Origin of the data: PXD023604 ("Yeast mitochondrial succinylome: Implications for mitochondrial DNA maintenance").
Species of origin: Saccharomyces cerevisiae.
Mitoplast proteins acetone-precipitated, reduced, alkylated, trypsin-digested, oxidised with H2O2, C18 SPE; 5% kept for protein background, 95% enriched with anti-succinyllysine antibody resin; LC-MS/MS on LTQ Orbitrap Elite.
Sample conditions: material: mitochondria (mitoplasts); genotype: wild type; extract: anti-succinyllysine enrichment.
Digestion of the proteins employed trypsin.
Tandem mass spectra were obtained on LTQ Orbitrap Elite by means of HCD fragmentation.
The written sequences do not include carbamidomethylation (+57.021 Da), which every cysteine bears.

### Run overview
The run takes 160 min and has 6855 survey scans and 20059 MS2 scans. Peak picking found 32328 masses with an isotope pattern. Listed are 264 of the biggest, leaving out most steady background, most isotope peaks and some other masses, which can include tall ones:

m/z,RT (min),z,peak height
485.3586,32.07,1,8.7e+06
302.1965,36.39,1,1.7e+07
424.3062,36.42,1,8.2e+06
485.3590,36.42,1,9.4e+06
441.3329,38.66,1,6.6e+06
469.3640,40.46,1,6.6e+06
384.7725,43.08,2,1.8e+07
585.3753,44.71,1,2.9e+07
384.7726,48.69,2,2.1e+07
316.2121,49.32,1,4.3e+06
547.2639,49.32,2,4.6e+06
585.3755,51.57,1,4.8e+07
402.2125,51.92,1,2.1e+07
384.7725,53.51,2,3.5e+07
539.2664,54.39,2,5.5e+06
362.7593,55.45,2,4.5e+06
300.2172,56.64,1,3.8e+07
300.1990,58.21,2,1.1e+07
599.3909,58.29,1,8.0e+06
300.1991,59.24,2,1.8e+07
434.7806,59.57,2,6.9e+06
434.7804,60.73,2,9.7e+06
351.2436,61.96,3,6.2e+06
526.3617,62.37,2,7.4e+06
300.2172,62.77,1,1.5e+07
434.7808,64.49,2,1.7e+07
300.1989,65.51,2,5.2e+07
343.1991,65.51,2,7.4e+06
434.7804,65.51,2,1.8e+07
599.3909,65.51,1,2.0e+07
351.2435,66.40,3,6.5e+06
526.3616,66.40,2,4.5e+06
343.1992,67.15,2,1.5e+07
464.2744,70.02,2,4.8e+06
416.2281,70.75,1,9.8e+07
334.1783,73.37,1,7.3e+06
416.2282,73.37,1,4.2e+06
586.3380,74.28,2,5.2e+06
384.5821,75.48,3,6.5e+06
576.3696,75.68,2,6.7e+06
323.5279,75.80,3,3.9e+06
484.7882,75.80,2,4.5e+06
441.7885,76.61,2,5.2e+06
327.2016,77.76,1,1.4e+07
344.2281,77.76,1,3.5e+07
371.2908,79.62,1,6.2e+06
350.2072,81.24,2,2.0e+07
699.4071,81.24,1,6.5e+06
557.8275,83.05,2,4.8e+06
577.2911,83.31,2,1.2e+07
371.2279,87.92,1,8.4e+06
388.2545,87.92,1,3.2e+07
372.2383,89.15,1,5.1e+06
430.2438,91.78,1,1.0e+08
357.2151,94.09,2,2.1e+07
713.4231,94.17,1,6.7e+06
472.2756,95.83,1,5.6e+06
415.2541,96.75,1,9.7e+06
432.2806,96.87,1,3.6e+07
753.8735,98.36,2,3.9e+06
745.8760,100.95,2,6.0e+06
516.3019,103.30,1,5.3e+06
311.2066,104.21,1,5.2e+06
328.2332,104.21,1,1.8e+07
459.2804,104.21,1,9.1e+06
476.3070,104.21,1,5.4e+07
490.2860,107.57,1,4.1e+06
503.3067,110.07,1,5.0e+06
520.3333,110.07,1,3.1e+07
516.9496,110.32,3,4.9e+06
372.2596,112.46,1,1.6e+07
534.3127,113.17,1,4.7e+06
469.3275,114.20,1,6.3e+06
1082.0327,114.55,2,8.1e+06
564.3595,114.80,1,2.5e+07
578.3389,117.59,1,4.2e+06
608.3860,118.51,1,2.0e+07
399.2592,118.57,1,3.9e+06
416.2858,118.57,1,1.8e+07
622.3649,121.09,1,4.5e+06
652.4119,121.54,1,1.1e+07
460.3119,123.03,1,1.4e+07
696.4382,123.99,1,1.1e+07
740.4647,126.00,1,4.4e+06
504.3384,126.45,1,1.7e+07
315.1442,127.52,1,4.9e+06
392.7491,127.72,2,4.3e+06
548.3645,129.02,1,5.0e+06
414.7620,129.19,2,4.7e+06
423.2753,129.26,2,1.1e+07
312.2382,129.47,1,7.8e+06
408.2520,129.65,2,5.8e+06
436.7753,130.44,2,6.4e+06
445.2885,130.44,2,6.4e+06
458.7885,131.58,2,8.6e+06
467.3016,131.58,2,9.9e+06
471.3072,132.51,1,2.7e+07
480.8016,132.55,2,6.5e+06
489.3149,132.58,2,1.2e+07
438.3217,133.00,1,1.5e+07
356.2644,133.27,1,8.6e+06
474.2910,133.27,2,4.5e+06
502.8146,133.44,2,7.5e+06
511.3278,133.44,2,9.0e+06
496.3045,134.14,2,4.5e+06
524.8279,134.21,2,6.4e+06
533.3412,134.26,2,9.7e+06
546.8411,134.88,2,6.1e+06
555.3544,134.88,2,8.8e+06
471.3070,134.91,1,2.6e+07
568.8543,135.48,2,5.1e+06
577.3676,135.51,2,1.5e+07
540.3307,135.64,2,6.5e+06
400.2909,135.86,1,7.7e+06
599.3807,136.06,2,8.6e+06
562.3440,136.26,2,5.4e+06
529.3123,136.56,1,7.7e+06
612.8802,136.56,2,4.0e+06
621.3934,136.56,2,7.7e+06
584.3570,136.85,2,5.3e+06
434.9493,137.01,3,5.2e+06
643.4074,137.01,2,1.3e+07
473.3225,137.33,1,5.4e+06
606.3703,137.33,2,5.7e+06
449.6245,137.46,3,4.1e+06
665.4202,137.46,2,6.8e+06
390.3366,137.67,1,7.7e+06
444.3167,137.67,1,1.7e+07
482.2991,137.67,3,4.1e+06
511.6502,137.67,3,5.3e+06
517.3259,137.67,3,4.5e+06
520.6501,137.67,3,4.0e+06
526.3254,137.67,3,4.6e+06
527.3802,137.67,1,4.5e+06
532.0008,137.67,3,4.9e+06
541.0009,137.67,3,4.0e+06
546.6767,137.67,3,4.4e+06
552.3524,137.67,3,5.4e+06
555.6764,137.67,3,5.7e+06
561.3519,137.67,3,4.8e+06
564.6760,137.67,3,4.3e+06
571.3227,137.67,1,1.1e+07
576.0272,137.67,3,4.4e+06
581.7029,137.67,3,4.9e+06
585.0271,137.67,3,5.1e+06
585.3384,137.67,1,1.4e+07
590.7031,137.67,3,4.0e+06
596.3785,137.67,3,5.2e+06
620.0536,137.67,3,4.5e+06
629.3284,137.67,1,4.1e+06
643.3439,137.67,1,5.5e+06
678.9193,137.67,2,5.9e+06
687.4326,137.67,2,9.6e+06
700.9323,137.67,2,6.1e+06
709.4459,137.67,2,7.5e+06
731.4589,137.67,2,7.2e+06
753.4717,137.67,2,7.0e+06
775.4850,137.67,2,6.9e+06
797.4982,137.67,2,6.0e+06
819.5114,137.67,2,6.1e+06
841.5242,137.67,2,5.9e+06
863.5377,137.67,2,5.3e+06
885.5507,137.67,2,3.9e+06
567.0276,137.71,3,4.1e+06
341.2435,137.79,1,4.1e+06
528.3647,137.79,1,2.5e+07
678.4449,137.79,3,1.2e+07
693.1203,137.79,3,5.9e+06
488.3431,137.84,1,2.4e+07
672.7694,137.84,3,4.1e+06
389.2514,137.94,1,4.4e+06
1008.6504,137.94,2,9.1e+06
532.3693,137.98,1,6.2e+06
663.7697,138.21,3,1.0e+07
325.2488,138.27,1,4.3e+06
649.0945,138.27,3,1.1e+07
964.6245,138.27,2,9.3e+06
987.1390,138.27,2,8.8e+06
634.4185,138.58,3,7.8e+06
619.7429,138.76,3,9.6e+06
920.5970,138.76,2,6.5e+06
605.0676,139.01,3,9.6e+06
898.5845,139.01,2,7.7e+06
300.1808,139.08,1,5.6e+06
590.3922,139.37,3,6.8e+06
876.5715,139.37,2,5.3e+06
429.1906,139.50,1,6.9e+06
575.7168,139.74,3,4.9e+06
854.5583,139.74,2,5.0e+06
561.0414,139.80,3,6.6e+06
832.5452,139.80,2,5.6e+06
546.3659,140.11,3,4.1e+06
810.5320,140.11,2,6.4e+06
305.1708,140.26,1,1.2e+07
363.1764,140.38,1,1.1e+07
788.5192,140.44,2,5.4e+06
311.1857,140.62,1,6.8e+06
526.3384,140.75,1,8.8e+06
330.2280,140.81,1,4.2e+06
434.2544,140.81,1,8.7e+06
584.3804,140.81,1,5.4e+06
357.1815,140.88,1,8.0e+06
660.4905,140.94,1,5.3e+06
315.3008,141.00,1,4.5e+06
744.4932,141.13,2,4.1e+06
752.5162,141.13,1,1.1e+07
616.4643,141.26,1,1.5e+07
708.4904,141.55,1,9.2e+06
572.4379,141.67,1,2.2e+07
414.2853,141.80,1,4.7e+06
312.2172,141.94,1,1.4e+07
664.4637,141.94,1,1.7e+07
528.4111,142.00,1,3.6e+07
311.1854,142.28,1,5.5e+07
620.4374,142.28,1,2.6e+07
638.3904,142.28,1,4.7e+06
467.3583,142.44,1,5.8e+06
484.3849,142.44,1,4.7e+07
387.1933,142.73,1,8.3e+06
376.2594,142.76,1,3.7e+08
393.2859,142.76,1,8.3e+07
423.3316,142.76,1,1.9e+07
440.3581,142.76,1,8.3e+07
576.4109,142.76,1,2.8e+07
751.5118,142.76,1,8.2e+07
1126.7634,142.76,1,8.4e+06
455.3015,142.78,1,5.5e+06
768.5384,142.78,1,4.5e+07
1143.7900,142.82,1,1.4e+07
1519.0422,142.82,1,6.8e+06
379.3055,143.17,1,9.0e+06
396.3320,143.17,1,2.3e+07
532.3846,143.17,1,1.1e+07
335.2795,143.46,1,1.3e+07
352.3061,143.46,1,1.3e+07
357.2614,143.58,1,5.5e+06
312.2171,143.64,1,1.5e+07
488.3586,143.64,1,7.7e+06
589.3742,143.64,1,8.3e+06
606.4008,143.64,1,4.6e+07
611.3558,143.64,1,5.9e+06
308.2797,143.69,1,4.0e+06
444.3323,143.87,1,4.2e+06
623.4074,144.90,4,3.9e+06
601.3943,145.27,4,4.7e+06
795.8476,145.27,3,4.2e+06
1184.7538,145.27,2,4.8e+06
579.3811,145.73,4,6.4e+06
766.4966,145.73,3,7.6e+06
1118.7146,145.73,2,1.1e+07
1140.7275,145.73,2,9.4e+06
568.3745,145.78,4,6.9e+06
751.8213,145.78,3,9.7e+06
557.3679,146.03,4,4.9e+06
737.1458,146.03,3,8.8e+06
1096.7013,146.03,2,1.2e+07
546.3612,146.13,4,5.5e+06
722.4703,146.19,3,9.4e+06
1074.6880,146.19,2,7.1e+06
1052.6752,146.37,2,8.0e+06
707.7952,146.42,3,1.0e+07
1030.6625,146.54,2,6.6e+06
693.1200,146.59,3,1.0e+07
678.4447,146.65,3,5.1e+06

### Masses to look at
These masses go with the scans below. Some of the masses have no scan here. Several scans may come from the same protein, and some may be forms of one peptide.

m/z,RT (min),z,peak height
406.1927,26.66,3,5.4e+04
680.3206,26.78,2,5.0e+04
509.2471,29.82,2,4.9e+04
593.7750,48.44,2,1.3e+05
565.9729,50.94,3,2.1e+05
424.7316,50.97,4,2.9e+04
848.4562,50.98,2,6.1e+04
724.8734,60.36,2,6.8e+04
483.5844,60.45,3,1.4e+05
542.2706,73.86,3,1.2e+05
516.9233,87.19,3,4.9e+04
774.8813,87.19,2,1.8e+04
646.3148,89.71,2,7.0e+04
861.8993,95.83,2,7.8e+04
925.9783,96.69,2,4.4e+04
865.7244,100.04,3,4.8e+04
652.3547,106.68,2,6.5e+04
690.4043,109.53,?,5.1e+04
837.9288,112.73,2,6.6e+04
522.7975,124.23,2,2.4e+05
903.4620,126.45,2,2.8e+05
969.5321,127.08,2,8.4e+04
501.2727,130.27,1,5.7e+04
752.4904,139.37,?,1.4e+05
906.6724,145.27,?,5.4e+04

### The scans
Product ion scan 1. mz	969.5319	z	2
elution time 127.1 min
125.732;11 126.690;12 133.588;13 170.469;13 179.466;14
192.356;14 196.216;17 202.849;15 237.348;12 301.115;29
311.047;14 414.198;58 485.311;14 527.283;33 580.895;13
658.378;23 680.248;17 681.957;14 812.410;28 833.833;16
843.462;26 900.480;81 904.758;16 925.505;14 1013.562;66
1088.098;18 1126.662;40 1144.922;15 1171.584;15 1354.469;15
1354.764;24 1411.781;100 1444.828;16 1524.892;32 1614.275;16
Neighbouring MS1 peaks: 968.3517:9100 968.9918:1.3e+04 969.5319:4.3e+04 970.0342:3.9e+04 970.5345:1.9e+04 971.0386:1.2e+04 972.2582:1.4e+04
First choice: DGQLIGK[+100.0160]IIGANPTALEK (very high)
Source protein: Thioredoxin-3, mitochondrial (TRX3, P25372)
Interpreted peaks:
- 301.115: b3
- 414.198: b4
- 527.283: b5
- 658.378: y6
- 812.410: b7
- 843.462: y8
- 900.480: y9
- 925.505: b8
- 1013.562: y10
- 1126.662: y11
- 1354.764: y12
- 1411.781: y13

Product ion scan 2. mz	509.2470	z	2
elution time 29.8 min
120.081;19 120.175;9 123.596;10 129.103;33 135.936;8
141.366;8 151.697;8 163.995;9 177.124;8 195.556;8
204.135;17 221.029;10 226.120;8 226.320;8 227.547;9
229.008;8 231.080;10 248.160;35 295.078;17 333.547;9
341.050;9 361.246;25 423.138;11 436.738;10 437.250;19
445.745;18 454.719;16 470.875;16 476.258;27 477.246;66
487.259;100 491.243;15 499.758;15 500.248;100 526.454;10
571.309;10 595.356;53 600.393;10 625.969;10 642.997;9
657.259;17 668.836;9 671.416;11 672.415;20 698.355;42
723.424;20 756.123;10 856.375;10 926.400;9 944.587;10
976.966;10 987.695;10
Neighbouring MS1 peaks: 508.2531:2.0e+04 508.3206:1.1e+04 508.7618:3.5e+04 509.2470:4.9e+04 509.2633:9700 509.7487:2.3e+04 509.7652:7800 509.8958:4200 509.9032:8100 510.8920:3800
First choice: M[+15.9949]M[+15.9949]QPHLTK (very high)
Source protein: Thioredoxin-3, mitochondrial (TRX3, P25372)
Interpreted peaks:
- 129.103: y1-H2O
- 231.080: b2-CH4SO
- 248.160: y2
- 295.078: b2
- 361.246: y3
- 423.138: b3
- 477.246: prec-CH4SO²⁺
- 500.248: prec-H2O²⁺
- 595.356: y5
- 657.259: b5
- 723.424: y6

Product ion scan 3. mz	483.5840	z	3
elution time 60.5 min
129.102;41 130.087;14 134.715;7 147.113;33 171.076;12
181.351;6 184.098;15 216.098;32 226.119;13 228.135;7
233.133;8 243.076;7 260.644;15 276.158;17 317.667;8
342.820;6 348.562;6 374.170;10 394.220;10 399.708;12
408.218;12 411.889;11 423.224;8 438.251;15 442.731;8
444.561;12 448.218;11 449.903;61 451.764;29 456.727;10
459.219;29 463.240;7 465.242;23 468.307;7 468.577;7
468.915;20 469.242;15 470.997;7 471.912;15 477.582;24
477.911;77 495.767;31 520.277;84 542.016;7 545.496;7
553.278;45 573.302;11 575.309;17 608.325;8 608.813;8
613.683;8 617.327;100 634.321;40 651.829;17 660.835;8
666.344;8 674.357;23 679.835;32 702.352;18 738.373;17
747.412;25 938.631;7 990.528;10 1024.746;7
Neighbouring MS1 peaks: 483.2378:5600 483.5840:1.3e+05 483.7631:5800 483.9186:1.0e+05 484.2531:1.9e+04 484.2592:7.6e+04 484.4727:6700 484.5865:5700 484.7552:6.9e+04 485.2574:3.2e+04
First choice: TNKDDKLNPFEK (very high)
Source protein: Citrate/oxoglutarate carrier protein (YHM2, Q04013)
Interpreted peaks:
- 129.102: y1-H2O
- 130.087: y1-NH3
- 147.113: y1
- 216.098: b2
- 228.135: internal LN
- 260.644: y4²⁺
- 276.158: y2
- 317.667: y5²⁺
- 374.170: internal PFE
- 399.708: b7-NH3²⁺
- 408.218: b7²⁺
- 411.889: y10³⁺
- 423.224: y3
- 438.251: y7²⁺
- 449.903: y11³⁺
- 456.727: b8-NH3²⁺
- 459.219: b4
- 465.242: b8²⁺
- 477.582: prec-H2O³⁺
- 477.911: prec-NH3³⁺
- 495.767: y8²⁺
- 520.277: y4
- 553.278: y9²⁺
- 608.325: y10-H2O²⁺
- 608.813: y10-NH3²⁺
- 617.327: y10²⁺
- 634.321: y5
- 651.829: b11²⁺
- 674.357: y11²⁺
- 702.352: b6
- 747.412: y6
- 990.528: y8

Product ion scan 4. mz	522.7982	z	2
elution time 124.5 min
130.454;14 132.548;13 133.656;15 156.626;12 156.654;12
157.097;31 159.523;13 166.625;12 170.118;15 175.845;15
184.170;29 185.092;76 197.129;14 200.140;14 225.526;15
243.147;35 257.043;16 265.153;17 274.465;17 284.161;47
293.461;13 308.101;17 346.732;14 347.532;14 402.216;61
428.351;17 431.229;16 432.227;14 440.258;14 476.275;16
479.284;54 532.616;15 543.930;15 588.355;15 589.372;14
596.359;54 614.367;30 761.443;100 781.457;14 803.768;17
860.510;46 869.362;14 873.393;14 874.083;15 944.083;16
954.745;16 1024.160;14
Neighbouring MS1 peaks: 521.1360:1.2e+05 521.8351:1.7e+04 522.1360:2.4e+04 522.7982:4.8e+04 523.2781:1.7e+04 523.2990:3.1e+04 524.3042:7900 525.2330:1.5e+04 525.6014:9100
First choice: SPVFIVHVF (very high)
Source protein: Large ribosomal subunit protein mL44 (MRPL3, P36516)
Interpreted peaks:
- 157.097: a2
- 185.092: b2
- 197.129: internal PV
- 265.153: y2
- 284.161: b3
- 402.216: y3
- 431.229: b4
- 440.258: b8²⁺
- 479.284: y8²⁺
- 614.367: y5
- 761.443: y6
- 860.510: y7

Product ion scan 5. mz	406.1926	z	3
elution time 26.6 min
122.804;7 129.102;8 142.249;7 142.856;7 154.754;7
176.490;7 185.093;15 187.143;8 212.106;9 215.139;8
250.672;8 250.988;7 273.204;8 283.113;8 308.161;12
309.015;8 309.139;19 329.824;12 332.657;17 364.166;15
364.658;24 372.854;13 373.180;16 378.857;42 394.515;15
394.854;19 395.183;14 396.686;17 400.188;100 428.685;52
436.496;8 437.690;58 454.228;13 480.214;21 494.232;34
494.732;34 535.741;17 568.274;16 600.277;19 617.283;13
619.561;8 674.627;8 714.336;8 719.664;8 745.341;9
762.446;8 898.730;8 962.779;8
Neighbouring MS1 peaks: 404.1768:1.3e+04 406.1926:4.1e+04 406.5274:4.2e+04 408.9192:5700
First choice: none found

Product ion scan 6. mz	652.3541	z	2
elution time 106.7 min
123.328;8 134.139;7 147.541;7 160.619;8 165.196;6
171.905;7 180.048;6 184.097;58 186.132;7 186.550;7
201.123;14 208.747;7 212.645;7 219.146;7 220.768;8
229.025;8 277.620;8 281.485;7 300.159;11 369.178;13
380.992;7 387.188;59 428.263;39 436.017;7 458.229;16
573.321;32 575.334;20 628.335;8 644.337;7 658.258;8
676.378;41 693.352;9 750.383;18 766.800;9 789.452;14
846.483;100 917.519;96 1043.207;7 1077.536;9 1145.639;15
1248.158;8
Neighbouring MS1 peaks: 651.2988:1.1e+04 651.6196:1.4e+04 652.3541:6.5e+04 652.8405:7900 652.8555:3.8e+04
First choice: SAK[+100.0160]AGLTFPVGR (very high)
Source protein: Histone H2A.1 (HTA1, P04911) (or a close relative)
Interpreted peaks:
- 369.178: b3-H2O
- 387.188: b3
- 428.263: y4
- 458.229: b4
- 573.321: y10²⁺
- 575.334: y5
- 628.335: b6
- 676.378: y6
- 789.452: y7
- 846.483: y8
- 917.519: y9
- 1145.639: y10

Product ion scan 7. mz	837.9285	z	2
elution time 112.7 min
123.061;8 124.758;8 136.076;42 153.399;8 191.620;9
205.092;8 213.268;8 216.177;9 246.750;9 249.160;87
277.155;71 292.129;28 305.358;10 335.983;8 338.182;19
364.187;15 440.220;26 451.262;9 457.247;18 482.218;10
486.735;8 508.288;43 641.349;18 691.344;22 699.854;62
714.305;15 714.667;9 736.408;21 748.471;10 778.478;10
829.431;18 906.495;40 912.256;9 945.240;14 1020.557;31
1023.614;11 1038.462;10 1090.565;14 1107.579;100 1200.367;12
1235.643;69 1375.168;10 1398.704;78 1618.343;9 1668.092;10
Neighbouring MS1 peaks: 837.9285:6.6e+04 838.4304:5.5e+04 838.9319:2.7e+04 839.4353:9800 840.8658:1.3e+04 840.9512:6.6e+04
First choice: YIYQSNGLK[+100.0160]GLYR (very high)
Source protein: Citrate/oxoglutarate carrier protein (YHM2, Q04013)
Interpreted peaks:
- 136.076: Imm-Y
- 249.160: a2
- 277.155: b2
- 292.129: internal YQ
- 338.182: y2
- 440.220: b3
- 451.262: y3
- 508.288: y4
- 691.344: y11-NH3²⁺
- 699.854: y11²⁺
- 736.408: y5
- 906.495: y7
- 1020.557: y8
- 1090.565: y9-NH3
- 1107.579: y9
- 1235.643: y10
- 1398.704: y11

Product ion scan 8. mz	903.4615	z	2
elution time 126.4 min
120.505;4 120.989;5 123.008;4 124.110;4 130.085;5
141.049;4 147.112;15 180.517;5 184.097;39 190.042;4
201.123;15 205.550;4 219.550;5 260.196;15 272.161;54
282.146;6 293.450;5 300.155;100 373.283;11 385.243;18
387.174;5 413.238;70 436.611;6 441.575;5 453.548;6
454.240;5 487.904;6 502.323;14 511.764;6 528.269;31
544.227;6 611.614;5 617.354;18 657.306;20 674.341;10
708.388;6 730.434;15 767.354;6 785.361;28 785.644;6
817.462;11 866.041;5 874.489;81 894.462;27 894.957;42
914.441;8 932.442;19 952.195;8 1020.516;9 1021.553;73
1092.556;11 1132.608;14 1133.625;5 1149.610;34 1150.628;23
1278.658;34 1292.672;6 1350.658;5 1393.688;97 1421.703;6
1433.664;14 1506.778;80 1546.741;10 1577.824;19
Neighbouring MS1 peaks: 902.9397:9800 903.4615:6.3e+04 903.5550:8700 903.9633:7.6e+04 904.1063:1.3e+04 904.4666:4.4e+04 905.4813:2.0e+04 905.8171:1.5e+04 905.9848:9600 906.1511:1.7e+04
First choice: unknown

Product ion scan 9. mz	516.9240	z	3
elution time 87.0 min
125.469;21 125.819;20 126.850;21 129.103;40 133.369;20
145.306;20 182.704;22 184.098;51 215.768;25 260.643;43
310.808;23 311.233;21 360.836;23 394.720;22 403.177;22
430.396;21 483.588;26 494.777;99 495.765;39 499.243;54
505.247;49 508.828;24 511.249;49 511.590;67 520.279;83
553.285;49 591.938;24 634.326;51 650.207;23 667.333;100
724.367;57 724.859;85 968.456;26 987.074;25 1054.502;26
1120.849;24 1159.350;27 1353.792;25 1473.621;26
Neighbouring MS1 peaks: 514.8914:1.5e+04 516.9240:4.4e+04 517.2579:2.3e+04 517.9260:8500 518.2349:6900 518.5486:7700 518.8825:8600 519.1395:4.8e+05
Compared with scan 3, this peptide measures about 100.02 Da heavier. Shared peaks include that scan's y4, y4²⁺, y5, y8²⁺ and y9²⁺. Shifted by that mass, divided by the ion's charge: scan 3's y10²⁺ to 667.333, y11²⁺ to 724.367.
First choice: TNK[+100.0160]DDKLNPFEK (very high)
Source protein: Citrate/oxoglutarate carrier protein (YHM2, Q04013)
Interpreted peaks:
- 129.103: y1-H2O
- 260.643: y4²⁺
- 495.765: y8²⁺
- 511.249: prec-NH3³⁺
- 520.279: y4
- 553.285: y9²⁺
- 634.326: y5
- 667.333: y10²⁺
- 724.367: y11²⁺

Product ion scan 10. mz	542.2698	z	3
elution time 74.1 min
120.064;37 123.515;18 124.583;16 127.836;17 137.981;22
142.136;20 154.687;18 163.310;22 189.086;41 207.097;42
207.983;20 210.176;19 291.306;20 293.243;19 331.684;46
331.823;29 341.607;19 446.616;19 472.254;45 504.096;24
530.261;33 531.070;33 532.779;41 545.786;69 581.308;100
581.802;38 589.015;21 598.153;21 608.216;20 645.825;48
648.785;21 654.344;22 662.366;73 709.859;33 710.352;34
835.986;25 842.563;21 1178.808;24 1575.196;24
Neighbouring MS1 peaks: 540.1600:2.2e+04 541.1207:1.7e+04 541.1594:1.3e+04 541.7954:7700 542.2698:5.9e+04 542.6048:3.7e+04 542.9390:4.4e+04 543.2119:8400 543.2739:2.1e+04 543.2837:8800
First choice: no peptide assigned

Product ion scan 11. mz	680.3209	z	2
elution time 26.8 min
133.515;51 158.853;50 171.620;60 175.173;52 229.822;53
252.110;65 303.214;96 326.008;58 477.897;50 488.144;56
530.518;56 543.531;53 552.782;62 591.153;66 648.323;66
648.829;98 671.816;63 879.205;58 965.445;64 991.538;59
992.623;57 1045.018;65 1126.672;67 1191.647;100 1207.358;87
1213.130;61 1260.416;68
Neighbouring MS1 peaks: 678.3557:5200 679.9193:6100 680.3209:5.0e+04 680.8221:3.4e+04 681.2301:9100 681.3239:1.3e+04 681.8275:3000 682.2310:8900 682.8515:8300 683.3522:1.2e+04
First choice: no peptide assigned

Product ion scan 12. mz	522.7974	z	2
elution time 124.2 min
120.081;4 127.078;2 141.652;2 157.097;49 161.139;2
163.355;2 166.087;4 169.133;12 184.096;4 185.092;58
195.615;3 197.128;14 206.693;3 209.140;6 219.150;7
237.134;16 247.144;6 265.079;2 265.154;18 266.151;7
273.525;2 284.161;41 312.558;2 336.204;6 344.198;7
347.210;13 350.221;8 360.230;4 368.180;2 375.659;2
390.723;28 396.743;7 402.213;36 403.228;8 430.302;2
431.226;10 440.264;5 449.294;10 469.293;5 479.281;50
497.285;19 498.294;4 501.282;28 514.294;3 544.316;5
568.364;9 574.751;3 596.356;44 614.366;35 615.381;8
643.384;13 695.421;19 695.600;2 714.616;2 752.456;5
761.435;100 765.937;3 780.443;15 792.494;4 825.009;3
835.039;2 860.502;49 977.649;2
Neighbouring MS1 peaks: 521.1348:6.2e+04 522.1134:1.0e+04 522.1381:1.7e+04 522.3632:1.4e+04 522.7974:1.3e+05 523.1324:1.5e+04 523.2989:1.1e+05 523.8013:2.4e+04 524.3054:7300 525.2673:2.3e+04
Same precursor as scan 4 and at about the same time. The peaks in common include that scan's b4, b8²⁺, y2, y3, y5, y6, y7 and y8²⁺.
First choice: SPVFIVHVF (very high)
Source protein: Large ribosomal subunit protein mL44 (MRPL3, P36516)
Interpreted peaks:
- 120.081: Imm-F
- 157.097: a2
- 166.087: y1
- 169.133: internal PV-CO
- 185.092: b2
- 197.128: internal PV
- 209.140: internal VH-CO
- 237.134: internal VH
- 247.144: y2-H2O
- 265.154: y2
- 266.151: b3-H2O
- 284.161: b3
- 336.204: internal VHV
- 344.198: internal PVF
- 350.221: internal IVH
- 360.230: internal VFI
- 390.723: b7²⁺
- 402.213: y3
- 431.226: b4
- 440.264: b8²⁺
- 479.281: y8²⁺
- 497.285: internal FIVH
- 501.282: y4
- 544.316: b5
- 614.366: y5
- 643.384: b6
- 761.435: y6
- 780.443: b7
- 860.502: y7

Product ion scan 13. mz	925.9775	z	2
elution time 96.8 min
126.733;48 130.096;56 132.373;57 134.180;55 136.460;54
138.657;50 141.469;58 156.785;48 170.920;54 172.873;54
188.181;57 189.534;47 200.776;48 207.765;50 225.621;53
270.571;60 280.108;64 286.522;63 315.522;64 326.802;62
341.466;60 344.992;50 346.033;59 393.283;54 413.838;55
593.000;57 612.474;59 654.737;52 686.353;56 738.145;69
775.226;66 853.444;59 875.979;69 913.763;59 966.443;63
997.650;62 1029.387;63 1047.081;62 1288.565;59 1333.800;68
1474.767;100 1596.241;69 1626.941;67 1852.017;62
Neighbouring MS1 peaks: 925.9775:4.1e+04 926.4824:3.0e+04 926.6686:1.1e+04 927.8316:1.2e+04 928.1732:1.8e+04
First choice: unknown

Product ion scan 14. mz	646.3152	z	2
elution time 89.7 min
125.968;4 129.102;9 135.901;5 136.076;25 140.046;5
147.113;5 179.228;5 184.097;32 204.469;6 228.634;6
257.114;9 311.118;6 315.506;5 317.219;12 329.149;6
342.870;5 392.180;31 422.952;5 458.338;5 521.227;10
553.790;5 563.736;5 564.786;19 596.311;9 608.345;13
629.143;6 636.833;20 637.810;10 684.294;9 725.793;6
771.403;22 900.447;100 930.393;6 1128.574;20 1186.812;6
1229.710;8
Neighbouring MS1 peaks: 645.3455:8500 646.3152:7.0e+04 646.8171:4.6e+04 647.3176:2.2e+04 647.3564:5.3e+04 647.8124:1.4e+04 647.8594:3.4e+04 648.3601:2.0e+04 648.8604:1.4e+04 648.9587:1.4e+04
First choice: YK[+100.0160]EYYQGLK (very high)
Source protein: Large ribosomal subunit protein mL44 (MRPL3, P36516)
Interpreted peaks:
- 129.102: y1-H2O
- 136.076: Imm-Y
- 147.113: y1
- 317.219: y3
- 392.180: b2
- 521.227: b3
- 564.786: y8²⁺
- 608.345: y5
- 637.810: prec-NH3²⁺
- 684.294: b4
- 771.403: y6
- 900.447: y7
- 1128.574: y8

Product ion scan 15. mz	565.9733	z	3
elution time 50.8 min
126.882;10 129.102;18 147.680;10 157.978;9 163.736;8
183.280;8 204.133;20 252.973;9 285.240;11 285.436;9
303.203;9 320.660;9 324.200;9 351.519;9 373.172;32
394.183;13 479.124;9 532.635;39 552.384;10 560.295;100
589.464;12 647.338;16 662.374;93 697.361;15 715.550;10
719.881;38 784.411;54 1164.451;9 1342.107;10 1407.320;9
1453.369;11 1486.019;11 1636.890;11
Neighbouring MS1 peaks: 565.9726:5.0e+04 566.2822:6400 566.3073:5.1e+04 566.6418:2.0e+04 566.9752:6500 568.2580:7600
First choice: KEDPNRPK[+100.0160]NLTVGK (high)
Source protein: Citrate/oxoglutarate carrier protein (YHM2, Q04013)
Interpreted peaks:
- 129.102: y1-H2O
- 204.133: y2
- 303.203: y3
- 373.172: b3
- 560.295: prec-NH3³⁺
- 662.374: y11²⁺
- 697.361: b11²⁺
- 719.881: y12²⁺
- 784.411: y13²⁺

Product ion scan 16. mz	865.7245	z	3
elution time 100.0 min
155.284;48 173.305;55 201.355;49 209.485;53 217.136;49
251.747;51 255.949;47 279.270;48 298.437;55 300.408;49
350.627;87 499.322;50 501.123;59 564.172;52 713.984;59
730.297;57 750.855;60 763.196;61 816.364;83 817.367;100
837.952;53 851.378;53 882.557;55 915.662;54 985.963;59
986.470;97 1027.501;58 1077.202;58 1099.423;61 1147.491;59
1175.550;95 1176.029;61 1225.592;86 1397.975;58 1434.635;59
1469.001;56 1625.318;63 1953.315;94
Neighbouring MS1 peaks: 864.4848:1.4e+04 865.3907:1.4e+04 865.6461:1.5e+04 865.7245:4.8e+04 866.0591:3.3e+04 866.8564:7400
First choice: unassigned

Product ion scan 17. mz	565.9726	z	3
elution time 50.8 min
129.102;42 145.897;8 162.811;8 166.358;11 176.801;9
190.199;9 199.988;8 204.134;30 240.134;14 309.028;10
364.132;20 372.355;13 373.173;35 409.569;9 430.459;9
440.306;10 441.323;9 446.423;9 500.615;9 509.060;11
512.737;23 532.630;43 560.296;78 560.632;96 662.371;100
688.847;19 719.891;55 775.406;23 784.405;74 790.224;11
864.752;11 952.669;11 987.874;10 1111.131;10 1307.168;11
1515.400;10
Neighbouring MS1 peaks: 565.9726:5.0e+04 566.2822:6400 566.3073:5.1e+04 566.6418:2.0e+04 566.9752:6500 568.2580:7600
Same precursor as scan 15 and at about the same time. Shared peaks include that scan's b3, y2, y11²⁺, y12²⁺ and y13²⁺.
First choice: KEDPNRPK[+100.0160]NLTVGK (high)
Source protein: Citrate/oxoglutarate carrier protein (YHM2, Q04013)
Interpreted peaks:
- 129.102: y1-H2O
- 204.134: y2
- 240.134: b2-H2O
- 373.173: b3
- 560.296: prec-NH3³⁺
- 560.632: prec-NH3³⁺+i
- 662.371: y11²⁺
- 688.847: b11-NH3²⁺
- 719.891: y12²⁺
- 775.406: b13²⁺
- 784.405: y13²⁺

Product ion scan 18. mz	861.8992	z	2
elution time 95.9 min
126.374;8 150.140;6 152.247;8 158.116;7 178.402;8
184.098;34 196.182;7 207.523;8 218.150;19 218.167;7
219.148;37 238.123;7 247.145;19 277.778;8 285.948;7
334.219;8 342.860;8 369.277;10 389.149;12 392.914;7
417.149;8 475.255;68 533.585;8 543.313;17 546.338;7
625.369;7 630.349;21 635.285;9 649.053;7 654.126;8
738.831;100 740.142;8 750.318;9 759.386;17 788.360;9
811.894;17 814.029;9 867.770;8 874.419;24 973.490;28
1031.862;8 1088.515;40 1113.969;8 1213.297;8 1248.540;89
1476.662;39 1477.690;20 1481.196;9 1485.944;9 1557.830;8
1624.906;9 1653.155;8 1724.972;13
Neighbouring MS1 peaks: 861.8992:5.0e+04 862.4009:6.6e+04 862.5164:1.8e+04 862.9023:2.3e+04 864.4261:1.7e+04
First choice: FVK[+100.0160]CDVDESPDIAK (very high)
Source protein: Thioredoxin-3, mitochondrial (TRX3, P25372)
Interpreted peaks:
- 218.150: y2
- 219.148: a2
- 247.145: b2
- 389.149: internal K[+100.0160]C
- 475.255: b3
- 543.313: y5
- 630.349: y6
- 635.285: b4
- 738.831: y12²⁺
- 750.318: b5
- 759.386: y7
- 788.360: y13²⁺
- 874.419: y8
- 973.490: y9
- 1088.515: y10
- 1248.540: y11
- 1476.662: y12

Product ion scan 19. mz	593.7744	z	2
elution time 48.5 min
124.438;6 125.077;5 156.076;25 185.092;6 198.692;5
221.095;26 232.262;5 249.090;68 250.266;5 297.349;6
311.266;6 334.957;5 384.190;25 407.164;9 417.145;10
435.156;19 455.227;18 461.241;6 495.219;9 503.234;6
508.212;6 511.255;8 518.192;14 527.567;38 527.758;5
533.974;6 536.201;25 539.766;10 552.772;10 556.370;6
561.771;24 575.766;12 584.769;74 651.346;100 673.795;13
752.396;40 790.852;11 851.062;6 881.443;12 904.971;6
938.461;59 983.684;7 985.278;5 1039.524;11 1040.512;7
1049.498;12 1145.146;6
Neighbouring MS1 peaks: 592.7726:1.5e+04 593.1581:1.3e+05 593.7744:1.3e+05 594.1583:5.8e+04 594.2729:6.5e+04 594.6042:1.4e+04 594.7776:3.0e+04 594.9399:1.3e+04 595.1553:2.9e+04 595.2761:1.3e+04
First choice: M[+15.9949]TGETPVAK[+100.0160]H (very high)
Source protein: Citrate/oxoglutarate carrier protein (YHM2, Q04013)
Interpreted peaks:
- 156.076: y1
- 185.092: b2-CH4SO
- 221.095: a2
- 249.090: b2
- 384.190: y2
- 407.164: a4
- 417.145: b4-H2O
- 435.156: b4
- 455.227: y3
- 508.212: a5
- 511.255: y9-H2O²⁺
- 518.192: b5-H2O
- 536.201: b5
- 584.769: prec-H2O²⁺
- 651.346: y5
- 752.396: y6
- 881.443: y7
- 938.461: y8
- 1039.524: y9

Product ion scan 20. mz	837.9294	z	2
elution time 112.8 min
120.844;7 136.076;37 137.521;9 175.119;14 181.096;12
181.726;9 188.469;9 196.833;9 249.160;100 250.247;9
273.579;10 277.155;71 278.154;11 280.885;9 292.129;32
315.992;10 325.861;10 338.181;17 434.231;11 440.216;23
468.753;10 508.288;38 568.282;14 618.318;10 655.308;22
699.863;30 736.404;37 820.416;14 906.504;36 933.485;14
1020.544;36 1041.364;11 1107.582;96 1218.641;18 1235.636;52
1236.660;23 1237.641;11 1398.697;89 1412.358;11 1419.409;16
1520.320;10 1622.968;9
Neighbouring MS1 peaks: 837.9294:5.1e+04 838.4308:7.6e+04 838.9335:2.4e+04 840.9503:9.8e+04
Same precursor as scan 7 and at about the same time. Recurring here: that scan's y4, y5, y7, y8, y9, y10, y11 and y11²⁺.
First choice: YIYQSNGLK[+100.0160]GLYR (very high)
Source protein: Citrate/oxoglutarate carrier protein (YHM2, Q04013)
Interpreted peaks:
- 136.076: Imm-Y
- 175.119: y1
- 249.160: a2
- 277.155: b2
- 292.129: internal YQ
- 338.181: y2
- 440.216: b3
- 508.288: y4
- 568.282: b4
- 618.318: y10²⁺
- 655.308: b5
- 699.863: y11²⁺
- 736.404: y5
- 906.504: y7
- 1020.544: y8
- 1107.582: y9
- 1235.636: y10
- 1398.697: y11

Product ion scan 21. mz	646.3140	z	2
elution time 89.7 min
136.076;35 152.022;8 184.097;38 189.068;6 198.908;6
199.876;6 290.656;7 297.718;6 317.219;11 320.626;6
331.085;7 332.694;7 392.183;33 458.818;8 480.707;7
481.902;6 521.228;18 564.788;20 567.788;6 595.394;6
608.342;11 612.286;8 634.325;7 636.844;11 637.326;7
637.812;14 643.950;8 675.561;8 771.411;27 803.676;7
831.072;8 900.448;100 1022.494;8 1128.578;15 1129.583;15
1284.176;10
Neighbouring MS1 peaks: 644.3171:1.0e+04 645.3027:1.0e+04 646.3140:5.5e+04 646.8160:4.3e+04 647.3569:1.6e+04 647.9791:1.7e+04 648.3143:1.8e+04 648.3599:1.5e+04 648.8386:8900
The same precursor as scan 14 and at about the same time. Shared peaks include that scan's b2, b3, y3, y5, y6, y7, y8 and y8²⁺.
First choice: YK[+100.0160]EYYQGLK (very high)
Source protein: Large ribosomal subunit protein mL44 (MRPL3, P36516)
Interpreted peaks:
- 136.076: Imm-Y
- 317.219: y3
- 392.183: b2
- 521.228: b3
- 564.788: y8²⁺
- 608.342: y5
- 637.812: prec-NH3²⁺
- 771.411: y6
- 900.448: y7
- 1128.578: y8
- 1129.583: y8+i

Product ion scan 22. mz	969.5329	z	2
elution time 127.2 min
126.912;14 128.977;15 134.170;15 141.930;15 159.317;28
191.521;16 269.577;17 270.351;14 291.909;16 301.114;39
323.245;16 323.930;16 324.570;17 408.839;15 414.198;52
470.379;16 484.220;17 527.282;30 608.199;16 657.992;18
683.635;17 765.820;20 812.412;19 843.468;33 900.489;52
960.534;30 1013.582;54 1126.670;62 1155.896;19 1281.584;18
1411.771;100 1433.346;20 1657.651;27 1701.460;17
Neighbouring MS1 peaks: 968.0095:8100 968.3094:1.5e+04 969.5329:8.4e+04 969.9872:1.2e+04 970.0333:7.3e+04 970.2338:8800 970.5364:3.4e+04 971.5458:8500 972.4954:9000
Same precursor as scan 1 and at about the same time. The peaks in common include scan 1's b3, b4, b5, b7, y8, y9, y10 and y13.
First choice: DGQLIGK[+100.0160]IIGANPTALEK (high)
Source protein: Thioredoxin-3, mitochondrial (TRX3, P25372)
Interpreted peaks:
- 301.114: b3
- 414.198: b4
- 527.282: b5
- 812.412: b7
- 843.468: y8
- 900.489: y9
- 960.534: prec-H2O²⁺
- 1013.582: y10
- 1411.771: y13

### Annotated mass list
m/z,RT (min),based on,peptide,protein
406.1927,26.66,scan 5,not assigned,-
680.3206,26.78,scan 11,not assigned,-
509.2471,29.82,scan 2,M[+15.9949]M[+15.9949]QPHLTK,TRX3
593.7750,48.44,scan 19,M[+15.9949]TGETPVAK[+100.0160]H,YHM2
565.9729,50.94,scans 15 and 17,KEDPNRPK[+100.0160]NLTVGK,YHM2
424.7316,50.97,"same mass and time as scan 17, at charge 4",KEDPNRPK[+100.0160]NLTVGK,YHM2
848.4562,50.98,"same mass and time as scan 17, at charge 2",KEDPNRPK[+100.0160]NLTVGK,YHM2
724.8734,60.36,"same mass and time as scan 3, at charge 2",TNKDDKLNPFEK,YHM2
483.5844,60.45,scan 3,TNKDDKLNPFEK,YHM2
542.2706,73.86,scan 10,not assigned,-
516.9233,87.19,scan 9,TNK[+100.0160]DDKLNPFEK,YHM2
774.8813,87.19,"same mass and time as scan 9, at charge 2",TNK[+100.0160]DDKLNPFEK,YHM2
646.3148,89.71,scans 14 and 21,YK[+100.0160]EYYQGLK,MRPL3
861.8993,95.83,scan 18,FVK[+100.0160]CDVDESPDIAK,TRX3
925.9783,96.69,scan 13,not assigned,-
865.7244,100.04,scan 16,not assigned,-
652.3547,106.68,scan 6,SAK[+100.0160]AGLTFPVGR,HTA1 (or a close relative)
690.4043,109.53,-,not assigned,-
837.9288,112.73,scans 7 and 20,YIYQSNGLK[+100.0160]GLYR,YHM2
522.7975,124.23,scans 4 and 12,SPVFIVHVF,MRPL3
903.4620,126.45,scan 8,not assigned,-
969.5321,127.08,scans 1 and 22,DGQLIGK[+100.0160]IIGANPTALEK,TRX3
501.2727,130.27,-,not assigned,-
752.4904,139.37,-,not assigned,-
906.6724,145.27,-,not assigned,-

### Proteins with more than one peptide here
- Scans 1, 2, 18 and 22: 3 peptides of Thioredoxin-3, mitochondrial (TRX3, P25372). These scans cover residues 60-67, 77-90 and 105-122 of its 127 residues.
- Scans 3, 7, 9, 15, 17, 19 and 20: 4 peptides of Citrate/oxoglutarate carrier protein (YHM2, Q04013). These scans cover residues 207-218, 246-259, 263-275 and 305-314 of its 314 residues.
- Scans 4, 12, 14 and 21: 2 peptides of Large ribosomal subunit protein mL44 (MRPL3, P36516). These scans cover residues 73-81 and 333-341 of its 390 residues.